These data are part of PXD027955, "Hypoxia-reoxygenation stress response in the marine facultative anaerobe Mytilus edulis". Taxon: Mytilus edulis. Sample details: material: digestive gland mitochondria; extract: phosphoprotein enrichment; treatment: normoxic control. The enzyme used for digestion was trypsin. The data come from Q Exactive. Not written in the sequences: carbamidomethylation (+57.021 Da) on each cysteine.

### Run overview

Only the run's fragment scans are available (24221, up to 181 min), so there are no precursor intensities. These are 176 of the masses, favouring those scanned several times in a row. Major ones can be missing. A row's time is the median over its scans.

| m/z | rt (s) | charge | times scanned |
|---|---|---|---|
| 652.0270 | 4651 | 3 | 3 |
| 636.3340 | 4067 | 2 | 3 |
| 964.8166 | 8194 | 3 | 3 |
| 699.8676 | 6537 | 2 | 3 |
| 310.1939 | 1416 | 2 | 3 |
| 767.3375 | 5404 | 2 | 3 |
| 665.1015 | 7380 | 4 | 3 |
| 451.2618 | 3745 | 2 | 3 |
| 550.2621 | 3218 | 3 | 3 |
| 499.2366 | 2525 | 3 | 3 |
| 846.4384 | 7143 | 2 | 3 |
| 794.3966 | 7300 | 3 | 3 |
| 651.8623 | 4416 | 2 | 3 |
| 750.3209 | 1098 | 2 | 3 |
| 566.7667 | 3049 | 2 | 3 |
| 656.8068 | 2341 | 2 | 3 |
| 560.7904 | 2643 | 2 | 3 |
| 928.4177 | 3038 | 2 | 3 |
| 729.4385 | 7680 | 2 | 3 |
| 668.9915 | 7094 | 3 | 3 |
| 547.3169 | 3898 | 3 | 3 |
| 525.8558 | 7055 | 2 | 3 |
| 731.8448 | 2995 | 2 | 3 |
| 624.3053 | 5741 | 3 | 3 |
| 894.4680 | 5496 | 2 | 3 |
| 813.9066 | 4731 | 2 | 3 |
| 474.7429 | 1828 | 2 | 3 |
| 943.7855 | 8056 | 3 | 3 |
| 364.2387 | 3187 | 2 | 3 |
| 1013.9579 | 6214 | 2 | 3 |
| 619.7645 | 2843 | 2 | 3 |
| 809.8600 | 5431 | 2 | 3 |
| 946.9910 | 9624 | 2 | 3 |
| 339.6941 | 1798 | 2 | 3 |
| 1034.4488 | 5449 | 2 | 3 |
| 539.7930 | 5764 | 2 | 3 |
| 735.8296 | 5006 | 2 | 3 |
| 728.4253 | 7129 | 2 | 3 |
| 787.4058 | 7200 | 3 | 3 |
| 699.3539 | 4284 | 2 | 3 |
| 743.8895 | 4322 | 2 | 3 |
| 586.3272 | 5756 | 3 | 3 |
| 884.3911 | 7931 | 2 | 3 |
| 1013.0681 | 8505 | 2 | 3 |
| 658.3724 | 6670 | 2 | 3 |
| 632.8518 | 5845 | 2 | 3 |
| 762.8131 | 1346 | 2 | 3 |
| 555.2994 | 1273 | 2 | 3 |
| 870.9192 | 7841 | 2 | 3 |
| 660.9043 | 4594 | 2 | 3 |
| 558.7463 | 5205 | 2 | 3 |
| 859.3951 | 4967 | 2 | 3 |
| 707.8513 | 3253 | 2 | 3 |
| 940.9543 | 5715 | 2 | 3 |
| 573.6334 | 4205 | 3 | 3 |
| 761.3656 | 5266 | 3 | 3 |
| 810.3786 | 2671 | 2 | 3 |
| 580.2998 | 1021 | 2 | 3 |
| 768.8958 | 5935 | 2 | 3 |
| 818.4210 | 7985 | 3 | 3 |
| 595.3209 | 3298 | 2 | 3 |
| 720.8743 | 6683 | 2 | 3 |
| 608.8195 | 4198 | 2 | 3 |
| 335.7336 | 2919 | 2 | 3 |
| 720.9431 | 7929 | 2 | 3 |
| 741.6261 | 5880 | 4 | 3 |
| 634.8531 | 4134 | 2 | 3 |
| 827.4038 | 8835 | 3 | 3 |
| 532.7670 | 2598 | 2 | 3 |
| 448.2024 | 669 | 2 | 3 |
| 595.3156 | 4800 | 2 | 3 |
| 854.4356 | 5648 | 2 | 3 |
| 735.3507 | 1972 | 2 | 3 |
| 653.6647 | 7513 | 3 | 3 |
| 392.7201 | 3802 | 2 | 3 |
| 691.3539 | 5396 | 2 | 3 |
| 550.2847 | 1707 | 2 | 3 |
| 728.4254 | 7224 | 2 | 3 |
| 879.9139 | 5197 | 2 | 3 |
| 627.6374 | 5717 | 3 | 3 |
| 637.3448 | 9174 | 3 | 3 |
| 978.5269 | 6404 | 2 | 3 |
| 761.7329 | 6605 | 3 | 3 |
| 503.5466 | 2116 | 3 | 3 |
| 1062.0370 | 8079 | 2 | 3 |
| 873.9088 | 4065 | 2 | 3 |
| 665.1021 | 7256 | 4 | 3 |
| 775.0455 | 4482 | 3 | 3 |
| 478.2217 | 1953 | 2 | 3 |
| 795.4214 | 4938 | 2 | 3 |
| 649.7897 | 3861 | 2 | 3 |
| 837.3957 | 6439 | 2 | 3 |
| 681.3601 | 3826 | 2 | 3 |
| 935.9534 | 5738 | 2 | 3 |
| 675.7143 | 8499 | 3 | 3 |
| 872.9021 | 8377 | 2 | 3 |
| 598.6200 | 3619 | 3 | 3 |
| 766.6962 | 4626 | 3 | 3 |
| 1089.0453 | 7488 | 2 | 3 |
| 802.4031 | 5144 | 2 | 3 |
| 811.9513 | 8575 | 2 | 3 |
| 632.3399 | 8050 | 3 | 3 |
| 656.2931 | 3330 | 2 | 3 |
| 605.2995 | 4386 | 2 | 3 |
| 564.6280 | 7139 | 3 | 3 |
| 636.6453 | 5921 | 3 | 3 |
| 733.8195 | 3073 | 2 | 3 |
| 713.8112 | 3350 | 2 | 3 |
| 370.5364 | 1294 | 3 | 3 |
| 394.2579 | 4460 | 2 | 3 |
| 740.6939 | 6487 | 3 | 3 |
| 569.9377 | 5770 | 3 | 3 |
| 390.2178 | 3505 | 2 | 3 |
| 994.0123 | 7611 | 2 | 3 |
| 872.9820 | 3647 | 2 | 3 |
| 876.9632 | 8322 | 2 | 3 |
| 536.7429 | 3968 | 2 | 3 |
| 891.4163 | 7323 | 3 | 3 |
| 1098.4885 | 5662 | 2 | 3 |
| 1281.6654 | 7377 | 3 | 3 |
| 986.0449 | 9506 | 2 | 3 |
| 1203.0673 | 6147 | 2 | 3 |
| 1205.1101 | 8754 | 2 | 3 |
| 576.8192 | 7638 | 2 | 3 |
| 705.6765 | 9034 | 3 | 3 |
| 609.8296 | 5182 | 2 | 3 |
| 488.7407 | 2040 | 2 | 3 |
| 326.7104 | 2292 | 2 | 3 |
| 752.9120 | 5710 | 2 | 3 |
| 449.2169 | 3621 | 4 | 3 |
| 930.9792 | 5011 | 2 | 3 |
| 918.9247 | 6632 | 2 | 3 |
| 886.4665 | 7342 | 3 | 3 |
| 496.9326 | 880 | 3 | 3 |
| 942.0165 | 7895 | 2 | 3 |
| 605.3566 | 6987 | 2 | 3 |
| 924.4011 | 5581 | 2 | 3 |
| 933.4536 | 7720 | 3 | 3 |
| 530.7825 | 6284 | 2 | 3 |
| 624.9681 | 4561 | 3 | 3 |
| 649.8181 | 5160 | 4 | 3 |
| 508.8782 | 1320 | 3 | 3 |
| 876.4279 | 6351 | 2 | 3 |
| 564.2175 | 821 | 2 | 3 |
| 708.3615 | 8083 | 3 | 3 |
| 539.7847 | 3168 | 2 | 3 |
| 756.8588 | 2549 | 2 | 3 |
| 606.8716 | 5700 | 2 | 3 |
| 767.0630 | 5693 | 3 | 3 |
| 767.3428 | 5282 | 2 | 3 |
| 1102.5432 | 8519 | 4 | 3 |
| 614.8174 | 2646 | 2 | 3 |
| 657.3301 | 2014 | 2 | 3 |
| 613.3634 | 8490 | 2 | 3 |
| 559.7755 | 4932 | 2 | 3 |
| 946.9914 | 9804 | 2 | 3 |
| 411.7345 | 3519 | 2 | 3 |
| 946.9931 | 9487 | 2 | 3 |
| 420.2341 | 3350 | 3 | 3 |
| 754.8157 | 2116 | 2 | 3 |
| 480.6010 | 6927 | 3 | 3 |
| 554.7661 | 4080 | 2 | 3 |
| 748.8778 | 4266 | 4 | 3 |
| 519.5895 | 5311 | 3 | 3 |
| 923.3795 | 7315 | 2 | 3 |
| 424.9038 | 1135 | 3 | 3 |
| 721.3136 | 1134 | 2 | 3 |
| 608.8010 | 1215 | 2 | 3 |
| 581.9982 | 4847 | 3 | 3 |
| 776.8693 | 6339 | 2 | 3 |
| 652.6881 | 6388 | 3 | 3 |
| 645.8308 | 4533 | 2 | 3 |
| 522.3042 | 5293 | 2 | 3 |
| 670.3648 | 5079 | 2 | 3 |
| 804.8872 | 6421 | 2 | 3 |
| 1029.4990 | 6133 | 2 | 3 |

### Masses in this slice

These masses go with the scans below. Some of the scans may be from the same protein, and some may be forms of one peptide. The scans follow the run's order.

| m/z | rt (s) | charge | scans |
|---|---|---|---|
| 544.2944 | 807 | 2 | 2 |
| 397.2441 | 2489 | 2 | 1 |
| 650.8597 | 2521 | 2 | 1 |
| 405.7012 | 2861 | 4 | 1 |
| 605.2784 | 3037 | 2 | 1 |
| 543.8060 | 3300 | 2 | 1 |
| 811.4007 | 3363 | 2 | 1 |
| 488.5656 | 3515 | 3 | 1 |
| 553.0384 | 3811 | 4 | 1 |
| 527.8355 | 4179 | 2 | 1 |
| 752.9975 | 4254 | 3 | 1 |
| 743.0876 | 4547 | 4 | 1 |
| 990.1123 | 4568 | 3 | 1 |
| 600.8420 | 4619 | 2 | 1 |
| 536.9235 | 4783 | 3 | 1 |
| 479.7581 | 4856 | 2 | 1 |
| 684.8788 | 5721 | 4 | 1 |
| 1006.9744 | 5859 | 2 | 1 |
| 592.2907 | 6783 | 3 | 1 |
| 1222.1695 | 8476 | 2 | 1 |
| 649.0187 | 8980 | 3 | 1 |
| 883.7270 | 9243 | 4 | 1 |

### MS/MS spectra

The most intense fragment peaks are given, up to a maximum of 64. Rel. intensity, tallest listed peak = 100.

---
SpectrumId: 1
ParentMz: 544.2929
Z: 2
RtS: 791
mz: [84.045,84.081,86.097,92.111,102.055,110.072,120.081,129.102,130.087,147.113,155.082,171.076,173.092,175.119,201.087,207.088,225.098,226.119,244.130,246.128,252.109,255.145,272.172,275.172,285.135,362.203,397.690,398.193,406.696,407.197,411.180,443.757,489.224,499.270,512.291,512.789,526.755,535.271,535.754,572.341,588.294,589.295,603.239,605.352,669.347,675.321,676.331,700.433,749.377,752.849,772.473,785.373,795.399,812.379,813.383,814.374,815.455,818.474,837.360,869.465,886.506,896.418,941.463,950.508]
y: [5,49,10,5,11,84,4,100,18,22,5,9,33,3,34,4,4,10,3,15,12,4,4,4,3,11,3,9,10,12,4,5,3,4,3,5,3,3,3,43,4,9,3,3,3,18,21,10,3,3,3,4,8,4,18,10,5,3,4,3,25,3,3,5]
Annotation: y1+ 147.113, y3+ 275.172, y4+ 362.203, y6+ 572.341, y7+ 700.433, y9+ 886.506, y9++ 443.757, b2+ 201.087, y1-H2O+ 129.102, y1-NH3+ 130.087, y10-H2O++ 499.270, a2+ 173.092, a3+ 244.130, immonium E-H2O 84.045, immonium K-NH3 84.081, immonium L/I 86.097, immonium E 102.055
Best candidate: AEADKPLSGAK via the M+1 peak, probable or HNFM(+15.99)GPLKK, outside chance

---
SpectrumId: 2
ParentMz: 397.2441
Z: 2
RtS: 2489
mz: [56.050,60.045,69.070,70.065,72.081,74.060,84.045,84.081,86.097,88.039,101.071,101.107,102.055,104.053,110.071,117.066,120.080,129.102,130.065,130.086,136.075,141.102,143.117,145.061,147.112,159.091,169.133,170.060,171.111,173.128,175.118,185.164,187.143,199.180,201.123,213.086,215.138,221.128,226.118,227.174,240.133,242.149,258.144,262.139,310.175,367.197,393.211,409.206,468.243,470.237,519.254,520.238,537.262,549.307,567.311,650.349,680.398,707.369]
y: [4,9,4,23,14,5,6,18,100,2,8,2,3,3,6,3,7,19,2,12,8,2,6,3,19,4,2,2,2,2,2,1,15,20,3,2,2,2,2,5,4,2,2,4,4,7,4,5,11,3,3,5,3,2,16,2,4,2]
Annotation: y1+ 147.112, y2+ 310.175, y3+ 367.197, y4+ 468.243, y5+ 567.311, y6+ 680.398, b2+ 227.174, y1-H2O+ 129.102, y1-NH3+ 130.086, a2+ 199.180, internal VT-CO 173.128, internal VT 201.123, internal VTG-H2O 240.133, internal VTG 258.144, immonium V 72.081, immonium T 74.060, immonium K-NH3 84.081, immonium L/I 86.097, immonium K 101.107, immonium Y 136.075
Best candidate: IIVTGYK, probable

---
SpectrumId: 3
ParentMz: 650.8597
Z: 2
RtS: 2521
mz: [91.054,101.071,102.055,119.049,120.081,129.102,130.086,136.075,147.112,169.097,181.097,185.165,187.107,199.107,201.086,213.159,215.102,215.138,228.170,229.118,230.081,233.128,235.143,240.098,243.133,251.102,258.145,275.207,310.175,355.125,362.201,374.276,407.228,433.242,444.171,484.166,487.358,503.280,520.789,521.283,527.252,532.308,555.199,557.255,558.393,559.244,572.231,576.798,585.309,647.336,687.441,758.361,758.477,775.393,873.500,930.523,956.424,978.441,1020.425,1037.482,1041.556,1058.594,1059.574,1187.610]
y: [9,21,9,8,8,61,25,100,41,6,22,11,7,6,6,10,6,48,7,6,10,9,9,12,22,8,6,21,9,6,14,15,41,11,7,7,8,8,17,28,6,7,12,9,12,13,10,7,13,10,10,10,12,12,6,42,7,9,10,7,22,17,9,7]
Annotation: y1+ 147.112, y2+ 275.207, y3+ 374.276, y4+ 487.358, y5+ 558.393, y6+ 687.441, y7+ 758.477, y8+ 873.500, y9+ 930.523, y10+ 1058.594, y11+ 1187.610, b2+ 243.133, y1-H2O+ 129.102, y1-NH3+ 130.086, y10-NH3+ 1041.556, y10-H2O++ 520.789, y10-NH3++ 521.283, y11-H2O++ 585.309, a2+ 215.138, immonium Q 101.071, immonium E 102.055
Best candidate: IEQGDAEAIVKK, secure
Looks chimeric with: VDYM(+15.99)QDVASQK [z=2] - b2+ 215.102, y3+ 362.201, y4+ 433.242, y5+ 532.308, y6+ 647.336, y7+ 775.393

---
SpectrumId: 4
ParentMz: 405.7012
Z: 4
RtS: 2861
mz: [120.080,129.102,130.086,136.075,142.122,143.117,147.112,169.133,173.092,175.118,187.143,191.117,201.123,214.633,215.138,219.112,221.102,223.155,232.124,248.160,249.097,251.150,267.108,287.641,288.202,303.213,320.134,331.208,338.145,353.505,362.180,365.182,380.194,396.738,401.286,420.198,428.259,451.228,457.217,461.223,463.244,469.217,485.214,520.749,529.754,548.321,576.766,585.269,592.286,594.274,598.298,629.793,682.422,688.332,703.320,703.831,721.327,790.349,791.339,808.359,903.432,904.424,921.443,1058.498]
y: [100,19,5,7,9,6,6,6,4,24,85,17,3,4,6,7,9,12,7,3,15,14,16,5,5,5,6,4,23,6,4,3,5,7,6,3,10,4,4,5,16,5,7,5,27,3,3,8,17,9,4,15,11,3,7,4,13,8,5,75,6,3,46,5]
Annotation: y1+ 175.118, y2+ 303.213, y3+ 463.244, y3++ 232.124, y4+ 592.286, y5+ 721.327, y6+ 808.359, y7+ 921.443, y7++ 461.223, y8+ 1058.498, y8++ 529.754, y8+++ 353.505, y9++ 594.274, y10++ 629.793, y10+++ 420.198, y11+++ 469.217, b2+ 215.138, y4-H2O++ 287.641, y6-H2O+ 790.349, y6-NH3+ 791.339, y7-H2O+ 903.432, y7-NH3+ 904.424, y8-H2O++ 520.749, y9-H2O++ 585.269, a2+ 187.143, internal FA-CO 191.117, internal LS 201.123, internal FA 219.112, internal HL-CO 223.155, internal EH-H2O 249.097, internal HL 251.150, internal EH 267.108, internal AEH-H2O 320.134, internal AEH 338.145, internal EHL-H2O 362.180, internal EHL 380.194, internal AEHL 451.228, internal FAEH 485.214, immonium F 120.080
Best candidate: TIFAEHLSEECKR, secure

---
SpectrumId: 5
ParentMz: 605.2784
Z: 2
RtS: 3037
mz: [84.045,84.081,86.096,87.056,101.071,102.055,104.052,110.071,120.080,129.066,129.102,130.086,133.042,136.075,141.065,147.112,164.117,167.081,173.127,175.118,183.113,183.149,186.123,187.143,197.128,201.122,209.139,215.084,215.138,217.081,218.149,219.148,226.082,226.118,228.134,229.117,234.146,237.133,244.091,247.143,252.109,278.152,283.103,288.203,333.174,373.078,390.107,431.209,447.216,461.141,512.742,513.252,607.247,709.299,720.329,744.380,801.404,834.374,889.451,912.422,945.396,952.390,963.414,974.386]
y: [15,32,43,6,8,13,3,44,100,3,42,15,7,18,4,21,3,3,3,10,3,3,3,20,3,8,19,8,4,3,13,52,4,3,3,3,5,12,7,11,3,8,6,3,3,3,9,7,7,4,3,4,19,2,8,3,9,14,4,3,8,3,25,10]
Annotation: y1+ 147.112, y2+ 218.149, y3+ 333.174, y4+ 447.216, y5+ 607.247, y6+ 720.329, y7+ 834.374, y8+ 963.414, b2+ 247.143, y1-H2O+ 129.102, y1-NH3+ 130.086, y2-NH3+ 201.122, y8-H2O+ 945.396, a2+ 219.148, internal EN-H2O 226.082, internal NI 228.134, internal VE 229.117, internal EN 244.091, internal CND 390.107, internal CNDA 461.141, immonium E-H2O 84.045, immonium K-NH3 84.081, immonium L/I 86.096, immonium N 87.056, immonium E 102.055, immonium F 120.080, immonium C(cam) 133.042
Best candidate: FVENICNDAK, probable

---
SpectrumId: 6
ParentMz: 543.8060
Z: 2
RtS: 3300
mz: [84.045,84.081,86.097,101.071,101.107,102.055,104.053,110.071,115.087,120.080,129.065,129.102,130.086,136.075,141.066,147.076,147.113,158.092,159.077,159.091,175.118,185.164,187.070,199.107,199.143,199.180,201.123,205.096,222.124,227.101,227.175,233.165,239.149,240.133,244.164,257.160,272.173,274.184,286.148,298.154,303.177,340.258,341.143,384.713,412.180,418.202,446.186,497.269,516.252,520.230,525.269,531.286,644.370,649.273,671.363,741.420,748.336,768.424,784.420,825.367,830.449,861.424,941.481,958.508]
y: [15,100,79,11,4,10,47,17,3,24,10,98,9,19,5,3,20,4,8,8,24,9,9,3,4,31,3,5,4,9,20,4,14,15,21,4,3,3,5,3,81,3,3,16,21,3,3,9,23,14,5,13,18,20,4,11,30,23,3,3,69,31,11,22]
Annotation: y1+ 175.118, y2+ 303.177, y3+ 418.202, y4+ 531.286, y5+ 644.370, y6+ 830.449, y7+ 958.508, b2+ 257.160, y1-NH3+ 158.092, y2-NH3+ 286.148, y7-NH3+ 941.481, b2-H2O+ 239.149, b2-NH3+ 240.133, a1+ 101.107, immonium Q-NH3 84.045, immonium K-NH3 84.081, immonium L/I 86.097, immonium Q 101.071, immonium W 159.091
Best candidate: KQWLLDQR, secure
Looks chimeric with: LIIVEGCQR [z=2] - b2+ 227.175, b3+ 340.258, y4+ 520.230, y5+ 649.273, y6+ 748.336, y7+ 861.424

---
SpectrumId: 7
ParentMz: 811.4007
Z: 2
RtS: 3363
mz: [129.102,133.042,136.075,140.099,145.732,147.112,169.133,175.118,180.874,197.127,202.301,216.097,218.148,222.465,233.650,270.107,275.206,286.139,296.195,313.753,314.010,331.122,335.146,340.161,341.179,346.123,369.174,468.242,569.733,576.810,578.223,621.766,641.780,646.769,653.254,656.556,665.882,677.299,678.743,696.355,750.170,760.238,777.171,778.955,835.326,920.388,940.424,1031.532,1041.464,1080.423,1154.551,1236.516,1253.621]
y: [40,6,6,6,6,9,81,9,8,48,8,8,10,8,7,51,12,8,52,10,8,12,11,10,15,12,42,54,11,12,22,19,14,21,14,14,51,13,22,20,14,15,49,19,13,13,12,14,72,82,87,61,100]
Annotation: y1+ 147.112, y2+ 275.206, y5+ 696.355, y7+ 940.424, y8+ 1041.464, y9+ 1154.551, y10+ 1253.621, b3+ 270.107, b4+ 369.174, b5+ 468.242, y1-H2O+ 129.102, a4+ 341.179, internal PVV 296.195, internal TED 346.123, immonium Y 136.075
Best candidate: GDPVVITEDEEYKK, secure

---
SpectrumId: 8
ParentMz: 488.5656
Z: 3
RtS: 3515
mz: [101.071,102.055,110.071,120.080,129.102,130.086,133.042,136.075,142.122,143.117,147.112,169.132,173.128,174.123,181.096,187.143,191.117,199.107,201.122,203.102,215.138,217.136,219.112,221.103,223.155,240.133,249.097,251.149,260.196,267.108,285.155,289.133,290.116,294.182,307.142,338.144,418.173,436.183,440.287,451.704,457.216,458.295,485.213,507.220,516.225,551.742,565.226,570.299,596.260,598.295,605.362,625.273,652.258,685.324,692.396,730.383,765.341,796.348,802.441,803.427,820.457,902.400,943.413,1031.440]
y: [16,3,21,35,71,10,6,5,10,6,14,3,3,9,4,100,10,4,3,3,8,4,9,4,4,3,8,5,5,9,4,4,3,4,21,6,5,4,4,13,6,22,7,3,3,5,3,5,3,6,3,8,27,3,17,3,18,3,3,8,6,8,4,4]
Relative to scan 4, this peptide measures about 156.10 Da lighter. Shared peaks include scan 4's b2+. Shifted by that mass: that scan's y2+ to 147.112 (y1+ here), y3+ to 307.142 (y2+ here), y4+ to 436.183 (y3+ here), y5+ to 565.226 (y4+ here), y6+ to 652.258 (y5+ here).
Annotation: y1+ 147.112, y2+ 307.142, y3+ 436.183, y4+ 565.226, y5+ 652.258, y6+ 765.341, y7+ 902.400, y7++ 451.704, y8+ 1031.440, y8++ 516.225, y9++ 551.742, y10++ 625.273, b2+ 215.138, y1-H2O+ 129.102, y1-NH3+ 130.086, y2-H2O+ 289.133, y2-NH3+ 290.116, y3-H2O+ 418.173, y8-H2O++ 507.220, a2+ 187.143, internal LS-CO 173.128, internal FA-CO 191.117, internal LS 201.122, internal FA 219.112, internal HL-CO 223.155, internal EH-H2O 249.097, internal HL 251.149, internal EH 267.108, internal AEH 338.144, internal FAEH 485.213, immonium E 102.055, immonium H 110.071, immonium F 120.080, immonium C(cam) 133.042
Best candidate: TIFAEHLSEECK, secure

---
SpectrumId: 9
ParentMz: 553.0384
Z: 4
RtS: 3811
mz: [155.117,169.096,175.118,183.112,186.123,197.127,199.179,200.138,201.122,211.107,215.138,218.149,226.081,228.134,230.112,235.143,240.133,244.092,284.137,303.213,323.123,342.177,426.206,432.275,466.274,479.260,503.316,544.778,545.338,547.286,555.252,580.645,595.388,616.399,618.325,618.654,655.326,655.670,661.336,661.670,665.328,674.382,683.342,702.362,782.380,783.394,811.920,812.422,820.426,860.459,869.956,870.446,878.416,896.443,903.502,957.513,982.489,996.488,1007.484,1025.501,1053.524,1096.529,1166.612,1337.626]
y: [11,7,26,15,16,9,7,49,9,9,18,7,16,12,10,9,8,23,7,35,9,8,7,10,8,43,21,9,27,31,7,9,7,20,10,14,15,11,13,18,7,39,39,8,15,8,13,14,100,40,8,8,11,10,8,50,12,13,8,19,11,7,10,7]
Annotation: y1+ 175.118, y2+ 303.213, y4+ 545.338, y5+ 674.382, y6+ 860.459, y7+ 957.513, y7++ 479.260, y13++ 820.426, y13+++ 547.286, y14++ 869.956, y15+++ 618.325, y16+++ 661.336, b2+ 228.134, y13-NH3++ 811.920, y16-H2O++ 982.489, b2-NH3+ 211.107, a2+ 200.138, internal VP 197.127, internal EN-H2O 226.081, internal EN 244.092, internal PW 284.137, internal PGRD 426.206, internal PGRDE 555.252, internal PGRDEK 683.342, y15+++ M+1 618.654, y16+++ M+1 661.670, y13-NH3++ M+1 812.422
Best candidate: NLENVPGRDEKPWELEKR, secure

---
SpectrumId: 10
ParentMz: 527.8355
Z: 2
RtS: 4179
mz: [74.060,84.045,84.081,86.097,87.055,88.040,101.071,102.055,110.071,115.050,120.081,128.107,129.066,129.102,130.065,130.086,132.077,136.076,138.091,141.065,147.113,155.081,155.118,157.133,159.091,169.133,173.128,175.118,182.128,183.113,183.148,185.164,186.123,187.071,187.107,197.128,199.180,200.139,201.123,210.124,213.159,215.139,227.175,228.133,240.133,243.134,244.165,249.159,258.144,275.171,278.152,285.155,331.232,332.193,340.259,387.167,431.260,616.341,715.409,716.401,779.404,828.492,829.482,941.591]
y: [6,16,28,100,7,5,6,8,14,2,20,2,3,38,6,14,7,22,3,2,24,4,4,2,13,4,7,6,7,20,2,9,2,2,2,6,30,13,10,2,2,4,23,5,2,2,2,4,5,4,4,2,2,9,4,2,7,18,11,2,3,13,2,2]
Annotation: y1+ 147.113, y3+ 275.171, y4+ 332.193, y5+ 431.260, y7+ 616.341, y8+ 715.409, y9+ 828.492, b2+ 227.175, b3+ 340.259, y1-H2O+ 129.102, y1-NH3+ 130.086, y2-H2O+ 186.123, y2-NH3+ 187.107, y3-NH3+ 258.144, a2+ 199.180, internal GA 129.066, internal LV-CO 185.164, internal QV-CO 200.139, internal LV 213.159, internal QV 228.133, internal VGQ 285.155, immonium Q-NH3 84.045, immonium K-NH3 84.081, immonium L/I 86.097, immonium Q 101.071
Best candidate: ILLVGQVGAGK, uncertain or LLLVGQVGAGK, uncertain

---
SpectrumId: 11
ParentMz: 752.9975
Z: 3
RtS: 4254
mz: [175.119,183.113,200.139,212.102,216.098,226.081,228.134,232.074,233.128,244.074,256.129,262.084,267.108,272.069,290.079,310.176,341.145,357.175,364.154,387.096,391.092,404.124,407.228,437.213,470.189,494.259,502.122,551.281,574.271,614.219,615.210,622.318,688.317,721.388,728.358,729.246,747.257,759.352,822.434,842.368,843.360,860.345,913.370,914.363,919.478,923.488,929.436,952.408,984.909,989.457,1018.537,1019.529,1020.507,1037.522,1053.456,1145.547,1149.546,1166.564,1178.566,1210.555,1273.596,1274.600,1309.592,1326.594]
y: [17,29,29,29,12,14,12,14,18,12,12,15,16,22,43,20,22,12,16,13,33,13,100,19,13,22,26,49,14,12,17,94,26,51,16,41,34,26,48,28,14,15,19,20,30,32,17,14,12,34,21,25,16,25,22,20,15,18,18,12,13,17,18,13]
Annotation: y2+ 310.176, y3+ 407.228, y4+ 494.259, y5+ 551.281, y6+ 622.318, y7+ 721.388, y8+ 822.434, y9+ 923.488, y10+ 1037.522, y11+ 1166.564, y12+ 1326.594, b2+ 228.134, b3+ 357.175, b6+ 747.257, b7+ 860.345, y10-NH3+ 1020.507, y11-NH3+ 1149.546, b5-H2O+ 614.219, b5-NH3+ 615.210, b6-H2O+ 729.246, b8-H2O+ 913.370, b8-NH3+ 914.363, a2+ 200.139, internal NT 216.098, internal AC 232.074, internal EC-CO 262.084, internal EC-H2O 272.069, internal EC 290.079, internal CDD 391.092, internal CEN 404.124
Best candidate: QVECDDLACENTTVAGSPYK, secure

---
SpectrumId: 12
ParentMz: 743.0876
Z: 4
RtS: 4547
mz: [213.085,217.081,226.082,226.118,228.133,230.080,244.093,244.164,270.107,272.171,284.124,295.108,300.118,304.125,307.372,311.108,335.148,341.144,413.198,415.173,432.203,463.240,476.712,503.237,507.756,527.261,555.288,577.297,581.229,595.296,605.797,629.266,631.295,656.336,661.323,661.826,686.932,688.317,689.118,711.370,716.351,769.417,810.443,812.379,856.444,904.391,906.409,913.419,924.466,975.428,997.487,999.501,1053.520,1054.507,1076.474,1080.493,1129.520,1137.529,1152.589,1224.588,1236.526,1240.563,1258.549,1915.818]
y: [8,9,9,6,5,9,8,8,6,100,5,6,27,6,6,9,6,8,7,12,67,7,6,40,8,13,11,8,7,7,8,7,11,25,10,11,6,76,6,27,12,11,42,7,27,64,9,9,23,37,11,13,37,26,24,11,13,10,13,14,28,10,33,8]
Annotation: y2+ 335.148, y3+ 432.203, y4+ 503.237, y5+ 631.295, y6+ 688.317, y8+ 904.391, y9+ 975.428, y10+ 1076.474, y17+ 1915.818, b7+ 711.370, b8+ 810.443, b9+ 924.466, b10+ 1053.520, b10++ 527.261, b11+ 1152.589, y3-NH3+ 415.173, internal SE 217.081, internal NE-H2O 226.082, internal NE 244.093
Best candidate: AGIKPEDVNEVYM(+15.99)GNVCTASEGQAPCR via the M+1 peak, probable

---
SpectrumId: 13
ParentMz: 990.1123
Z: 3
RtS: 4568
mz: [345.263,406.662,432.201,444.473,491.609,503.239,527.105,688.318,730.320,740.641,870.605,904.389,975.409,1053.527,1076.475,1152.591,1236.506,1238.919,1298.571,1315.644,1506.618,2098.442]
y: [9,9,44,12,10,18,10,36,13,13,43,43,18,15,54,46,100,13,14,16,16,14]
Annotation: y3+ 432.201, y4+ 503.239, y6+ 688.318, y8+ 904.389, y10+ 1076.475, y11+ 1236.506, y14+ 1506.618, b10+ 1053.527, b11+ 1152.591, b12+ 1315.644
Best candidate: AGIKPEDVNEVYM(+15.99)GNVCTASEGQAPCR, probable

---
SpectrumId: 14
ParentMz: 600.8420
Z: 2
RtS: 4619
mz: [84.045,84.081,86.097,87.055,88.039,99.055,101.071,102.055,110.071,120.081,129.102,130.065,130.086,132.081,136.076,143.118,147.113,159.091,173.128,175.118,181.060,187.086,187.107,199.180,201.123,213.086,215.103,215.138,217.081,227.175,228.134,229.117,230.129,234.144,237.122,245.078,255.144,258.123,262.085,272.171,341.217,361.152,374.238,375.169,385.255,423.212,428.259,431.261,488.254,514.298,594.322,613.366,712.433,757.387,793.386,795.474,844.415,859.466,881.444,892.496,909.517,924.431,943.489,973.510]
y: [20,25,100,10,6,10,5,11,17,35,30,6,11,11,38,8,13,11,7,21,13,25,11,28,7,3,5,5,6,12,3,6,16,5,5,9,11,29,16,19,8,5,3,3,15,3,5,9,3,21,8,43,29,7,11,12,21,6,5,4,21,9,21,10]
Annotation: y1+ 175.118, y2+ 272.171, y3+ 385.255, y4+ 514.298, y5+ 613.366, y6+ 712.433, y7+ 859.466, y8+ 973.510, b2+ 227.175, b3+ 341.217, b4+ 488.254, y2-NH3+ 255.144, y7-CH4SO+ 795.474, y8-CH4SO+ 909.517, a2+ 199.180, internal NM(+15.99)V 361.152, internal LNM(+15.99) 375.169, immonium E-H2O 84.045, immonium L/I 86.097, immonium N 87.055, immonium E 102.055
Best candidate: ILNM(+15.99)VVEIPR via the M+1 peak, secure

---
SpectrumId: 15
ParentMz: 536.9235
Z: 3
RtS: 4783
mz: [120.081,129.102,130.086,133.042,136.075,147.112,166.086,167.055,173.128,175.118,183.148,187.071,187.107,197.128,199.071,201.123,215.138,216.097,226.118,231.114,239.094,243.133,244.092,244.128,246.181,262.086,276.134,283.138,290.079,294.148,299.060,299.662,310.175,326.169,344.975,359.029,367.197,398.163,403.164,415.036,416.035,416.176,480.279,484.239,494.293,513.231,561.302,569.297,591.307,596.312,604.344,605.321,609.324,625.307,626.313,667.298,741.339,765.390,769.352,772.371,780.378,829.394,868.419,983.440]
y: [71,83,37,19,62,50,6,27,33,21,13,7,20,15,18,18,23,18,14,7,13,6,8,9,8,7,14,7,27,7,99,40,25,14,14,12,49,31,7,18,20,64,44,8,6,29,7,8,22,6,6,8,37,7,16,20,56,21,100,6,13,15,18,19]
Annotation: y1+ 147.112, y2+ 310.175, y3+ 367.197, y4+ 480.279, y5+ 609.324, y6+ 769.352, y7+ 868.419, y8+ 983.440, b4+ 416.176, b5+ 513.231, b6+ 626.313, b7+ 741.339, y1-H2O+ 129.102, y1-NH3+ 130.086, y5-H2O+ 591.307, b3-H2O+ 283.138, b4-H2O+ 398.163, internal EI-CO 215.138, internal EI 243.133, internal DK 244.128, internal CE-CO 262.086, internal CE 290.079, internal DPL 326.169, internal CEI 403.164, immonium C(cam) 133.042, immonium Y 136.075
Best candidate: GDKDPLDVCEIGYK, secure

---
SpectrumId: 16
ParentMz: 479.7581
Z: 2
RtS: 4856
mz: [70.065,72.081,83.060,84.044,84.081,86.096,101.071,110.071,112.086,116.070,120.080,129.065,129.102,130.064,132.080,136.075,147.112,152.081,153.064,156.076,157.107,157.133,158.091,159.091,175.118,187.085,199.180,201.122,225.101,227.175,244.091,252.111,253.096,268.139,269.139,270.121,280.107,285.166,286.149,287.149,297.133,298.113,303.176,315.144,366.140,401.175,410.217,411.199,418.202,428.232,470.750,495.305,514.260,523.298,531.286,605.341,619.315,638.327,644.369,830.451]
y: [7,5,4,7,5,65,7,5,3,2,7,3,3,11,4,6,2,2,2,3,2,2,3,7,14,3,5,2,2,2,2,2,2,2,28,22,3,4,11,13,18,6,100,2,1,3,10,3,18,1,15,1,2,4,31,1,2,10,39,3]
Relative to scan 6, this peptide measures about 128.10 Da lighter. Shared peaks include scan 6's y1+, y2+, y3+, y4+, y5+ and y6+.
Annotation: y1+ 175.118, y2+ 303.176, y3+ 418.202, y4+ 531.286, y5+ 644.369, y6+ 830.451, b2+ 315.144, y1-H2O+ 157.107, y1-NH3+ 158.091, y2-H2O+ 285.166, y2-NH3+ 286.149, y3-NH3+ 401.175, y4-NH3+ 514.260, b2-H2O+ 297.133, b2-NH3+ 298.113, b3-H2O+ 410.217, b3-NH3+ 411.199, b4-H2O+ 523.298, b5-H2O+ 638.327, a1+ 101.071, a2+ 287.149, p-H2O++ 470.750, internal LL-CO 199.180, internal LL 227.175, internal DQ 244.091, immonium Q-NH3 84.044, immonium L/I 86.096, immonium R-NH3 112.086, immonium W 159.091
Best candidate: QWLLDQR, secure

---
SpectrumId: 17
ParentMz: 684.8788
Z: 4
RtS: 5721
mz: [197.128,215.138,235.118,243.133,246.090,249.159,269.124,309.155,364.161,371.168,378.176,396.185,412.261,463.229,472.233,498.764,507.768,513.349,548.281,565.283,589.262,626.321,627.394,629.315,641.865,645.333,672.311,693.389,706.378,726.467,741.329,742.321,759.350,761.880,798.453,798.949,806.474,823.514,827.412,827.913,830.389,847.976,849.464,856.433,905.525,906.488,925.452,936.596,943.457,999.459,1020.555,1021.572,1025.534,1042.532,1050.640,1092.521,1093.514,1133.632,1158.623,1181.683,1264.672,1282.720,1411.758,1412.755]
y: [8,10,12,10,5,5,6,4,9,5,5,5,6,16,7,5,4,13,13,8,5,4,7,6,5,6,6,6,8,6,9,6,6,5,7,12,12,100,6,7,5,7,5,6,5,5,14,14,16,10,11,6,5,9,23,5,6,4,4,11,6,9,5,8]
Annotation: y4+ 513.349, y5+ 627.394, y6+ 726.467, y7+ 823.514, y7++ 412.261, y8+ 936.596, y9+ 1050.640, y10+ 1181.683, y11+ 1282.720, y11++ 641.865, y12+ 1411.758, y12++ 706.378, y14++ 798.453, y15++ 847.976, b5+ 548.281, b6+ 645.333, b8+ 856.433, b9+ 943.457, b9++ 472.233, b10+ 1042.532, y7-NH3+ 806.474, b9-H2O+ 925.452, b9-H2O++ 463.229, internal PV 197.128, internal LE-CO 215.138, internal PH 235.118, internal LE 243.133, internal MN 246.090, internal PPN 309.155, internal PHE 364.161, internal PPNS 396.185, internal PHEPPN 672.311, y14++ M+1 798.949, y12+ M+1 1412.755
Best candidate: LAPHEPPNSVVALETMNLPVNPIKR, secure

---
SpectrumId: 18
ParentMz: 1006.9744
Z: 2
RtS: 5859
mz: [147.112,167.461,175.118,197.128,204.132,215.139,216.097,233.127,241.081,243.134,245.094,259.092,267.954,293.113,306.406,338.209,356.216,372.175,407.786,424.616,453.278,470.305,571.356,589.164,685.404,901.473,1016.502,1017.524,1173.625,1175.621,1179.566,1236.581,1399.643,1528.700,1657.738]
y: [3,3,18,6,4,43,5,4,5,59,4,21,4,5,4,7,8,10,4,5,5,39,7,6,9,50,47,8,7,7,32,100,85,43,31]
Annotation: y1+ 175.118, y4+ 470.305, y5+ 571.356, y6+ 685.404, y8+ 901.473, y9+ 1016.502, y10+ 1179.566, y11+ 1236.581, y12+ 1399.643, y13+ 1528.700, y14+ 1657.738, b2+ 243.134, b3+ 356.216, y4-NH3+ 453.278, b3-H2O+ 338.209, a2+ 215.139, internal PV 197.128, internal NT 216.097, internal EE-H2O 241.081, internal EE 259.092, internal EY 293.113, internal LEE 372.175
Best candidate: ELLEEYGYDSENTPVVR, secure

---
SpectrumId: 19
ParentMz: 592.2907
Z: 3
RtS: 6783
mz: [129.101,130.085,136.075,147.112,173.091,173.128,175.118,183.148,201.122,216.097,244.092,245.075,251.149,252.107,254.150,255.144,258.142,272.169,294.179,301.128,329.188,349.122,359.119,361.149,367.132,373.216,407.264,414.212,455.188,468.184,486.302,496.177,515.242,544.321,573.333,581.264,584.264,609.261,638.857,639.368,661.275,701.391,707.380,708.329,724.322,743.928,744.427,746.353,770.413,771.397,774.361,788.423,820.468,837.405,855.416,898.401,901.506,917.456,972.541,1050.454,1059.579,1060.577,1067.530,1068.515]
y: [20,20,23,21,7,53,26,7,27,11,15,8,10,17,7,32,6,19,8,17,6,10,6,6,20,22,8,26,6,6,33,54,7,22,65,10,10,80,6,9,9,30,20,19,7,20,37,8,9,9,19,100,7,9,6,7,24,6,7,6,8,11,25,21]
Annotation: y1+ 147.112, y2+ 294.179, y3+ 407.264, y4+ 544.321, y5+ 707.380, y6+ 820.468, y8+ 1067.530, b2+ 252.107, b3+ 367.132, b4+ 496.177, b5+ 609.261, b6+ 708.329, y1-H2O+ 129.101, y1-NH3+ 130.085, b3-H2O+ 349.122, b9-H2O+ 1050.454, a4+ 468.184, a5+ 581.264, internal NDE 359.119, internal SCL 361.149, internal LYH 414.212, immonium Y 136.075
Best candidate: HNDELVSCLYHLFK, secure
Looks chimeric with: SLDQASLSAISQSLTPR [z=3] - y1+ 175.118, b2+ 201.122, y2+ 272.169, y3+ 373.216, y4+ 486.302, b5+ 515.242, y5+ 573.333, y6+ 701.391, y7+ 788.423, y8+ 901.506, y9+ 972.541, y10+ 1059.579

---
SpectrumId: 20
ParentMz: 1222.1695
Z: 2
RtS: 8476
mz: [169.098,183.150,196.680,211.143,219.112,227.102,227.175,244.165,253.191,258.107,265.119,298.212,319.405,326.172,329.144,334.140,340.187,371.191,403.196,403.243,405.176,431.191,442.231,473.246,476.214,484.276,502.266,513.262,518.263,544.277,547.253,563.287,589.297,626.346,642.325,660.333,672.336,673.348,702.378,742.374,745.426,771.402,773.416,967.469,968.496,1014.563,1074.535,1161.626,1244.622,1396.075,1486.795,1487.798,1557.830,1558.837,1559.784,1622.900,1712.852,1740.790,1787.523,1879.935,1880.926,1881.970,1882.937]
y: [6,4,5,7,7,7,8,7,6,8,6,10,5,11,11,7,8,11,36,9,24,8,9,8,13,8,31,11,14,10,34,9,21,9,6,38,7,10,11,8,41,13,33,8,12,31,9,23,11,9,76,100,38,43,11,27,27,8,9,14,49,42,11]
Annotation: y2+ 244.165, y7+ 745.426, y10+ 1014.563, y11+ 1161.626, y14+ 1486.795, y15+ 1557.830, b2+ 227.175, b3+ 298.212, b7+ 702.378, b8+ 773.416, internal ADA 258.107, internal PID 326.172, internal ADAA 329.144, internal FAD 334.140, internal DAAI 371.191, internal APAY 403.196, internal AFAD 405.176, internal PAYAV 502.266, y14+ M+1 1487.798, y15+ M+1 1558.837
Best candidate: IIAFADAAIAPIDFPTAPAYAVPK, probable

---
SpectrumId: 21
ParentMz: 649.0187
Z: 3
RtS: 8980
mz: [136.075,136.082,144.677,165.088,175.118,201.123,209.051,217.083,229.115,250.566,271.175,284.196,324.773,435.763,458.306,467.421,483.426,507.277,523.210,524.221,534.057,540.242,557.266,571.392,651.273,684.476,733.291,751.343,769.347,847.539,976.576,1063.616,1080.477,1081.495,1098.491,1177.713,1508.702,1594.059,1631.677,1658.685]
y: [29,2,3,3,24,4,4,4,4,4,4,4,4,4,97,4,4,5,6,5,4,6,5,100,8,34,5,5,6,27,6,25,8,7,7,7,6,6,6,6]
Annotation: y1+ 175.118, y4+ 458.306, y5+ 571.392, y6+ 684.476, y7+ 847.539, y8+ 976.576, y9+ 1063.616, b6+ 540.242, b8+ 769.347, b11+ 1098.491, y2-NH3+ 271.175, b6-NH3+ 523.210, b7-NH3+ 651.273, b8-H2O+ 751.343, internal LS 201.123, internal SE 217.083, internal ILG 284.196, immonium Y 136.075
Best candidate: GPDGNVQTLSEYILGIIR, secure

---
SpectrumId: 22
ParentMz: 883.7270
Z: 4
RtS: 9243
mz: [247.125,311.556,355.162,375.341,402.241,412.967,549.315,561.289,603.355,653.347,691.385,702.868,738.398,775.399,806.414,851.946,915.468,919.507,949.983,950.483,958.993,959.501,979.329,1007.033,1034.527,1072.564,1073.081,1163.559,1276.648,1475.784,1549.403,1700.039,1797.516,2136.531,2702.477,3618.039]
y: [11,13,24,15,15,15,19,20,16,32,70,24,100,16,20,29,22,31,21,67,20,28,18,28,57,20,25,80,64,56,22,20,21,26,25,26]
Annotation: y3+ 402.241, y4+ 549.315, y6+ 691.385, y7+ 806.414, y8+ 919.507, y9+ 1034.527, y10+ 1163.559, y11+ 1276.648, b10++ 561.289, b12++ 653.347, b14+ 1475.784, b14++ 738.398, b17++ 915.468, b18++ 958.993, b4-H2O+ 355.162, b18-H2O++ 949.983, b18-NH3++ 950.483, b19-NH3++ 1007.033, b18++ M+1 959.501
Best candidate: GLSDDRLNHLLAVAPEQSIILLEDIDAAFLNR, probable

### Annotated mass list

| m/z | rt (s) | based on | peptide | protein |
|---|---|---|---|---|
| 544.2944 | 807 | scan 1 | AEADKPLSGAK via the M+1 peak | Adenosylhomocysteinase (A0A8S3SIQ8) |
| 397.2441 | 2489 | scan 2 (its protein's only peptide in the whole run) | IIVTGYK | Obg-like ATPase 1 (A0A8S3UGN8) (rests on one peptide) |
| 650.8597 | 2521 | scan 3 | IEQGDAEAIVKK | Inorganic pyrophosphatase (A0A8S3TC42) |
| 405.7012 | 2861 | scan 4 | TIFAEHLSEECKR | RP-L3e (A0A8S3S6J4) |
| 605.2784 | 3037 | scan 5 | FVENICNDAK | Uncharacterized protein (A0A8S3V7I6) |
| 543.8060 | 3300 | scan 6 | KQWLLDQR | NDUFB6 (A0A8S3R5L2) |
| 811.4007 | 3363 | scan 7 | GDPVVITEDEEYKK | acetyl-CoA C-acetyltransferase (A0A8S3RLH2) |
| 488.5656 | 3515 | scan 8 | TIFAEHLSEECK | RP-L3e (A0A8S3S6J4) |
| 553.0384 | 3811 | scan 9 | NLENVPGRDEKPWELEKR | NDUFB6 (A0A8S3R5L2) |
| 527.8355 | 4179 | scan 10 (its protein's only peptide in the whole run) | ILLVGQVGAGK (I or L uncertain) | TLDc domain-containing protein (A0A8S3Q6T9) (rests on one peptide) |
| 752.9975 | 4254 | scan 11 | QVECDDLACENTTVAGSPYK | Inorganic pyrophosphatase (A0A8S3TC42) |
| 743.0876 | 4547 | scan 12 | AGIKPEDVNEVYM(+15.99)GNVCTASEGQAPCR via the M+1 peak | acetyl-CoA C-acetyltransferase (A0A8S3RLH2) |
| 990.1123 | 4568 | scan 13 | AGIKPEDVNEVYM(+15.99)GNVCTASEGQAPCR | acetyl-CoA C-acetyltransferase (A0A8S3RLH2) |
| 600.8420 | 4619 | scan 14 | ILNM(+15.99)VVEIPR via the M+1 peak | Inorganic pyrophosphatase (A0A8S3TC42) |
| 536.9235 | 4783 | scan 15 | GDKDPLDVCEIGYK | Inorganic pyrophosphatase (A0A8S3TC42) |
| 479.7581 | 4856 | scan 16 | QWLLDQR | NDUFB6 (A0A8S3R5L2) |
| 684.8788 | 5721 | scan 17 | LAPHEPPNSVVALETMNLPVNPIKR | NDUFB6 (A0A8S3R5L2) |
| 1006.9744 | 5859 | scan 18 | ELLEEYGYDSENTPVVR | protein-synthesizing GTPase (A0A8S3R1R2) |
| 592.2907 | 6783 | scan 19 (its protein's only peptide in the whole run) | HNDELVSCLYHLFK | FAM126 (A0A8S3R8M4) (rests on one peptide) |
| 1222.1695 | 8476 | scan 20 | IIAFADAAIAPIDFPTAPAYAVPK | acetyl-CoA C-acetyltransferase (A0A8S3RLH2) |
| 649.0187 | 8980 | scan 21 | GPDGNVQTLSEYILGIIR | Uncharacterized protein (A0A8S3V7I6) |
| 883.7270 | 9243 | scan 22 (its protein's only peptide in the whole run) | GLSDDRLNHLLAVAPEQSIILLEDIDAAFLNR | BCS1 (A0A8S3U941) (rests on one peptide) |

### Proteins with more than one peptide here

- Scans 3, 11, 14 and 15: 4 peptides of Inorganic pyrophosphatase (MEDL_43869, A0A8S3TC42). These scans cover residues 60-69, 132-145 and 251-282 of its 304 residues.
- Scans 4 and 8: 2 peptides of RP-L3e (MEDL_31145, A0A8S3S6J4). These scans cover residues 104-116 of its 403 residues.
- Scans 5 and 21: 2 peptides of Uncharacterized protein (MEDL_64116, A0A8S3V7I6). These scans cover residues 60-77 and 253-262 of its 395 residues.
- Scans 6, 9, 16 and 17: 4 peptides of NDUFB6 (MEDL_17043, A0A8S3R5L2). These scans cover residues 5-22 and 63-95 of its 201 residues.
- Scans 7, 12, 13 and 20: 3 peptides of acetyl-CoA C-acetyltransferase (MEDL_23607, A0A8S3RLH2). These scans cover residues 63-89, 229-242 and 295-318 of its 410 residues.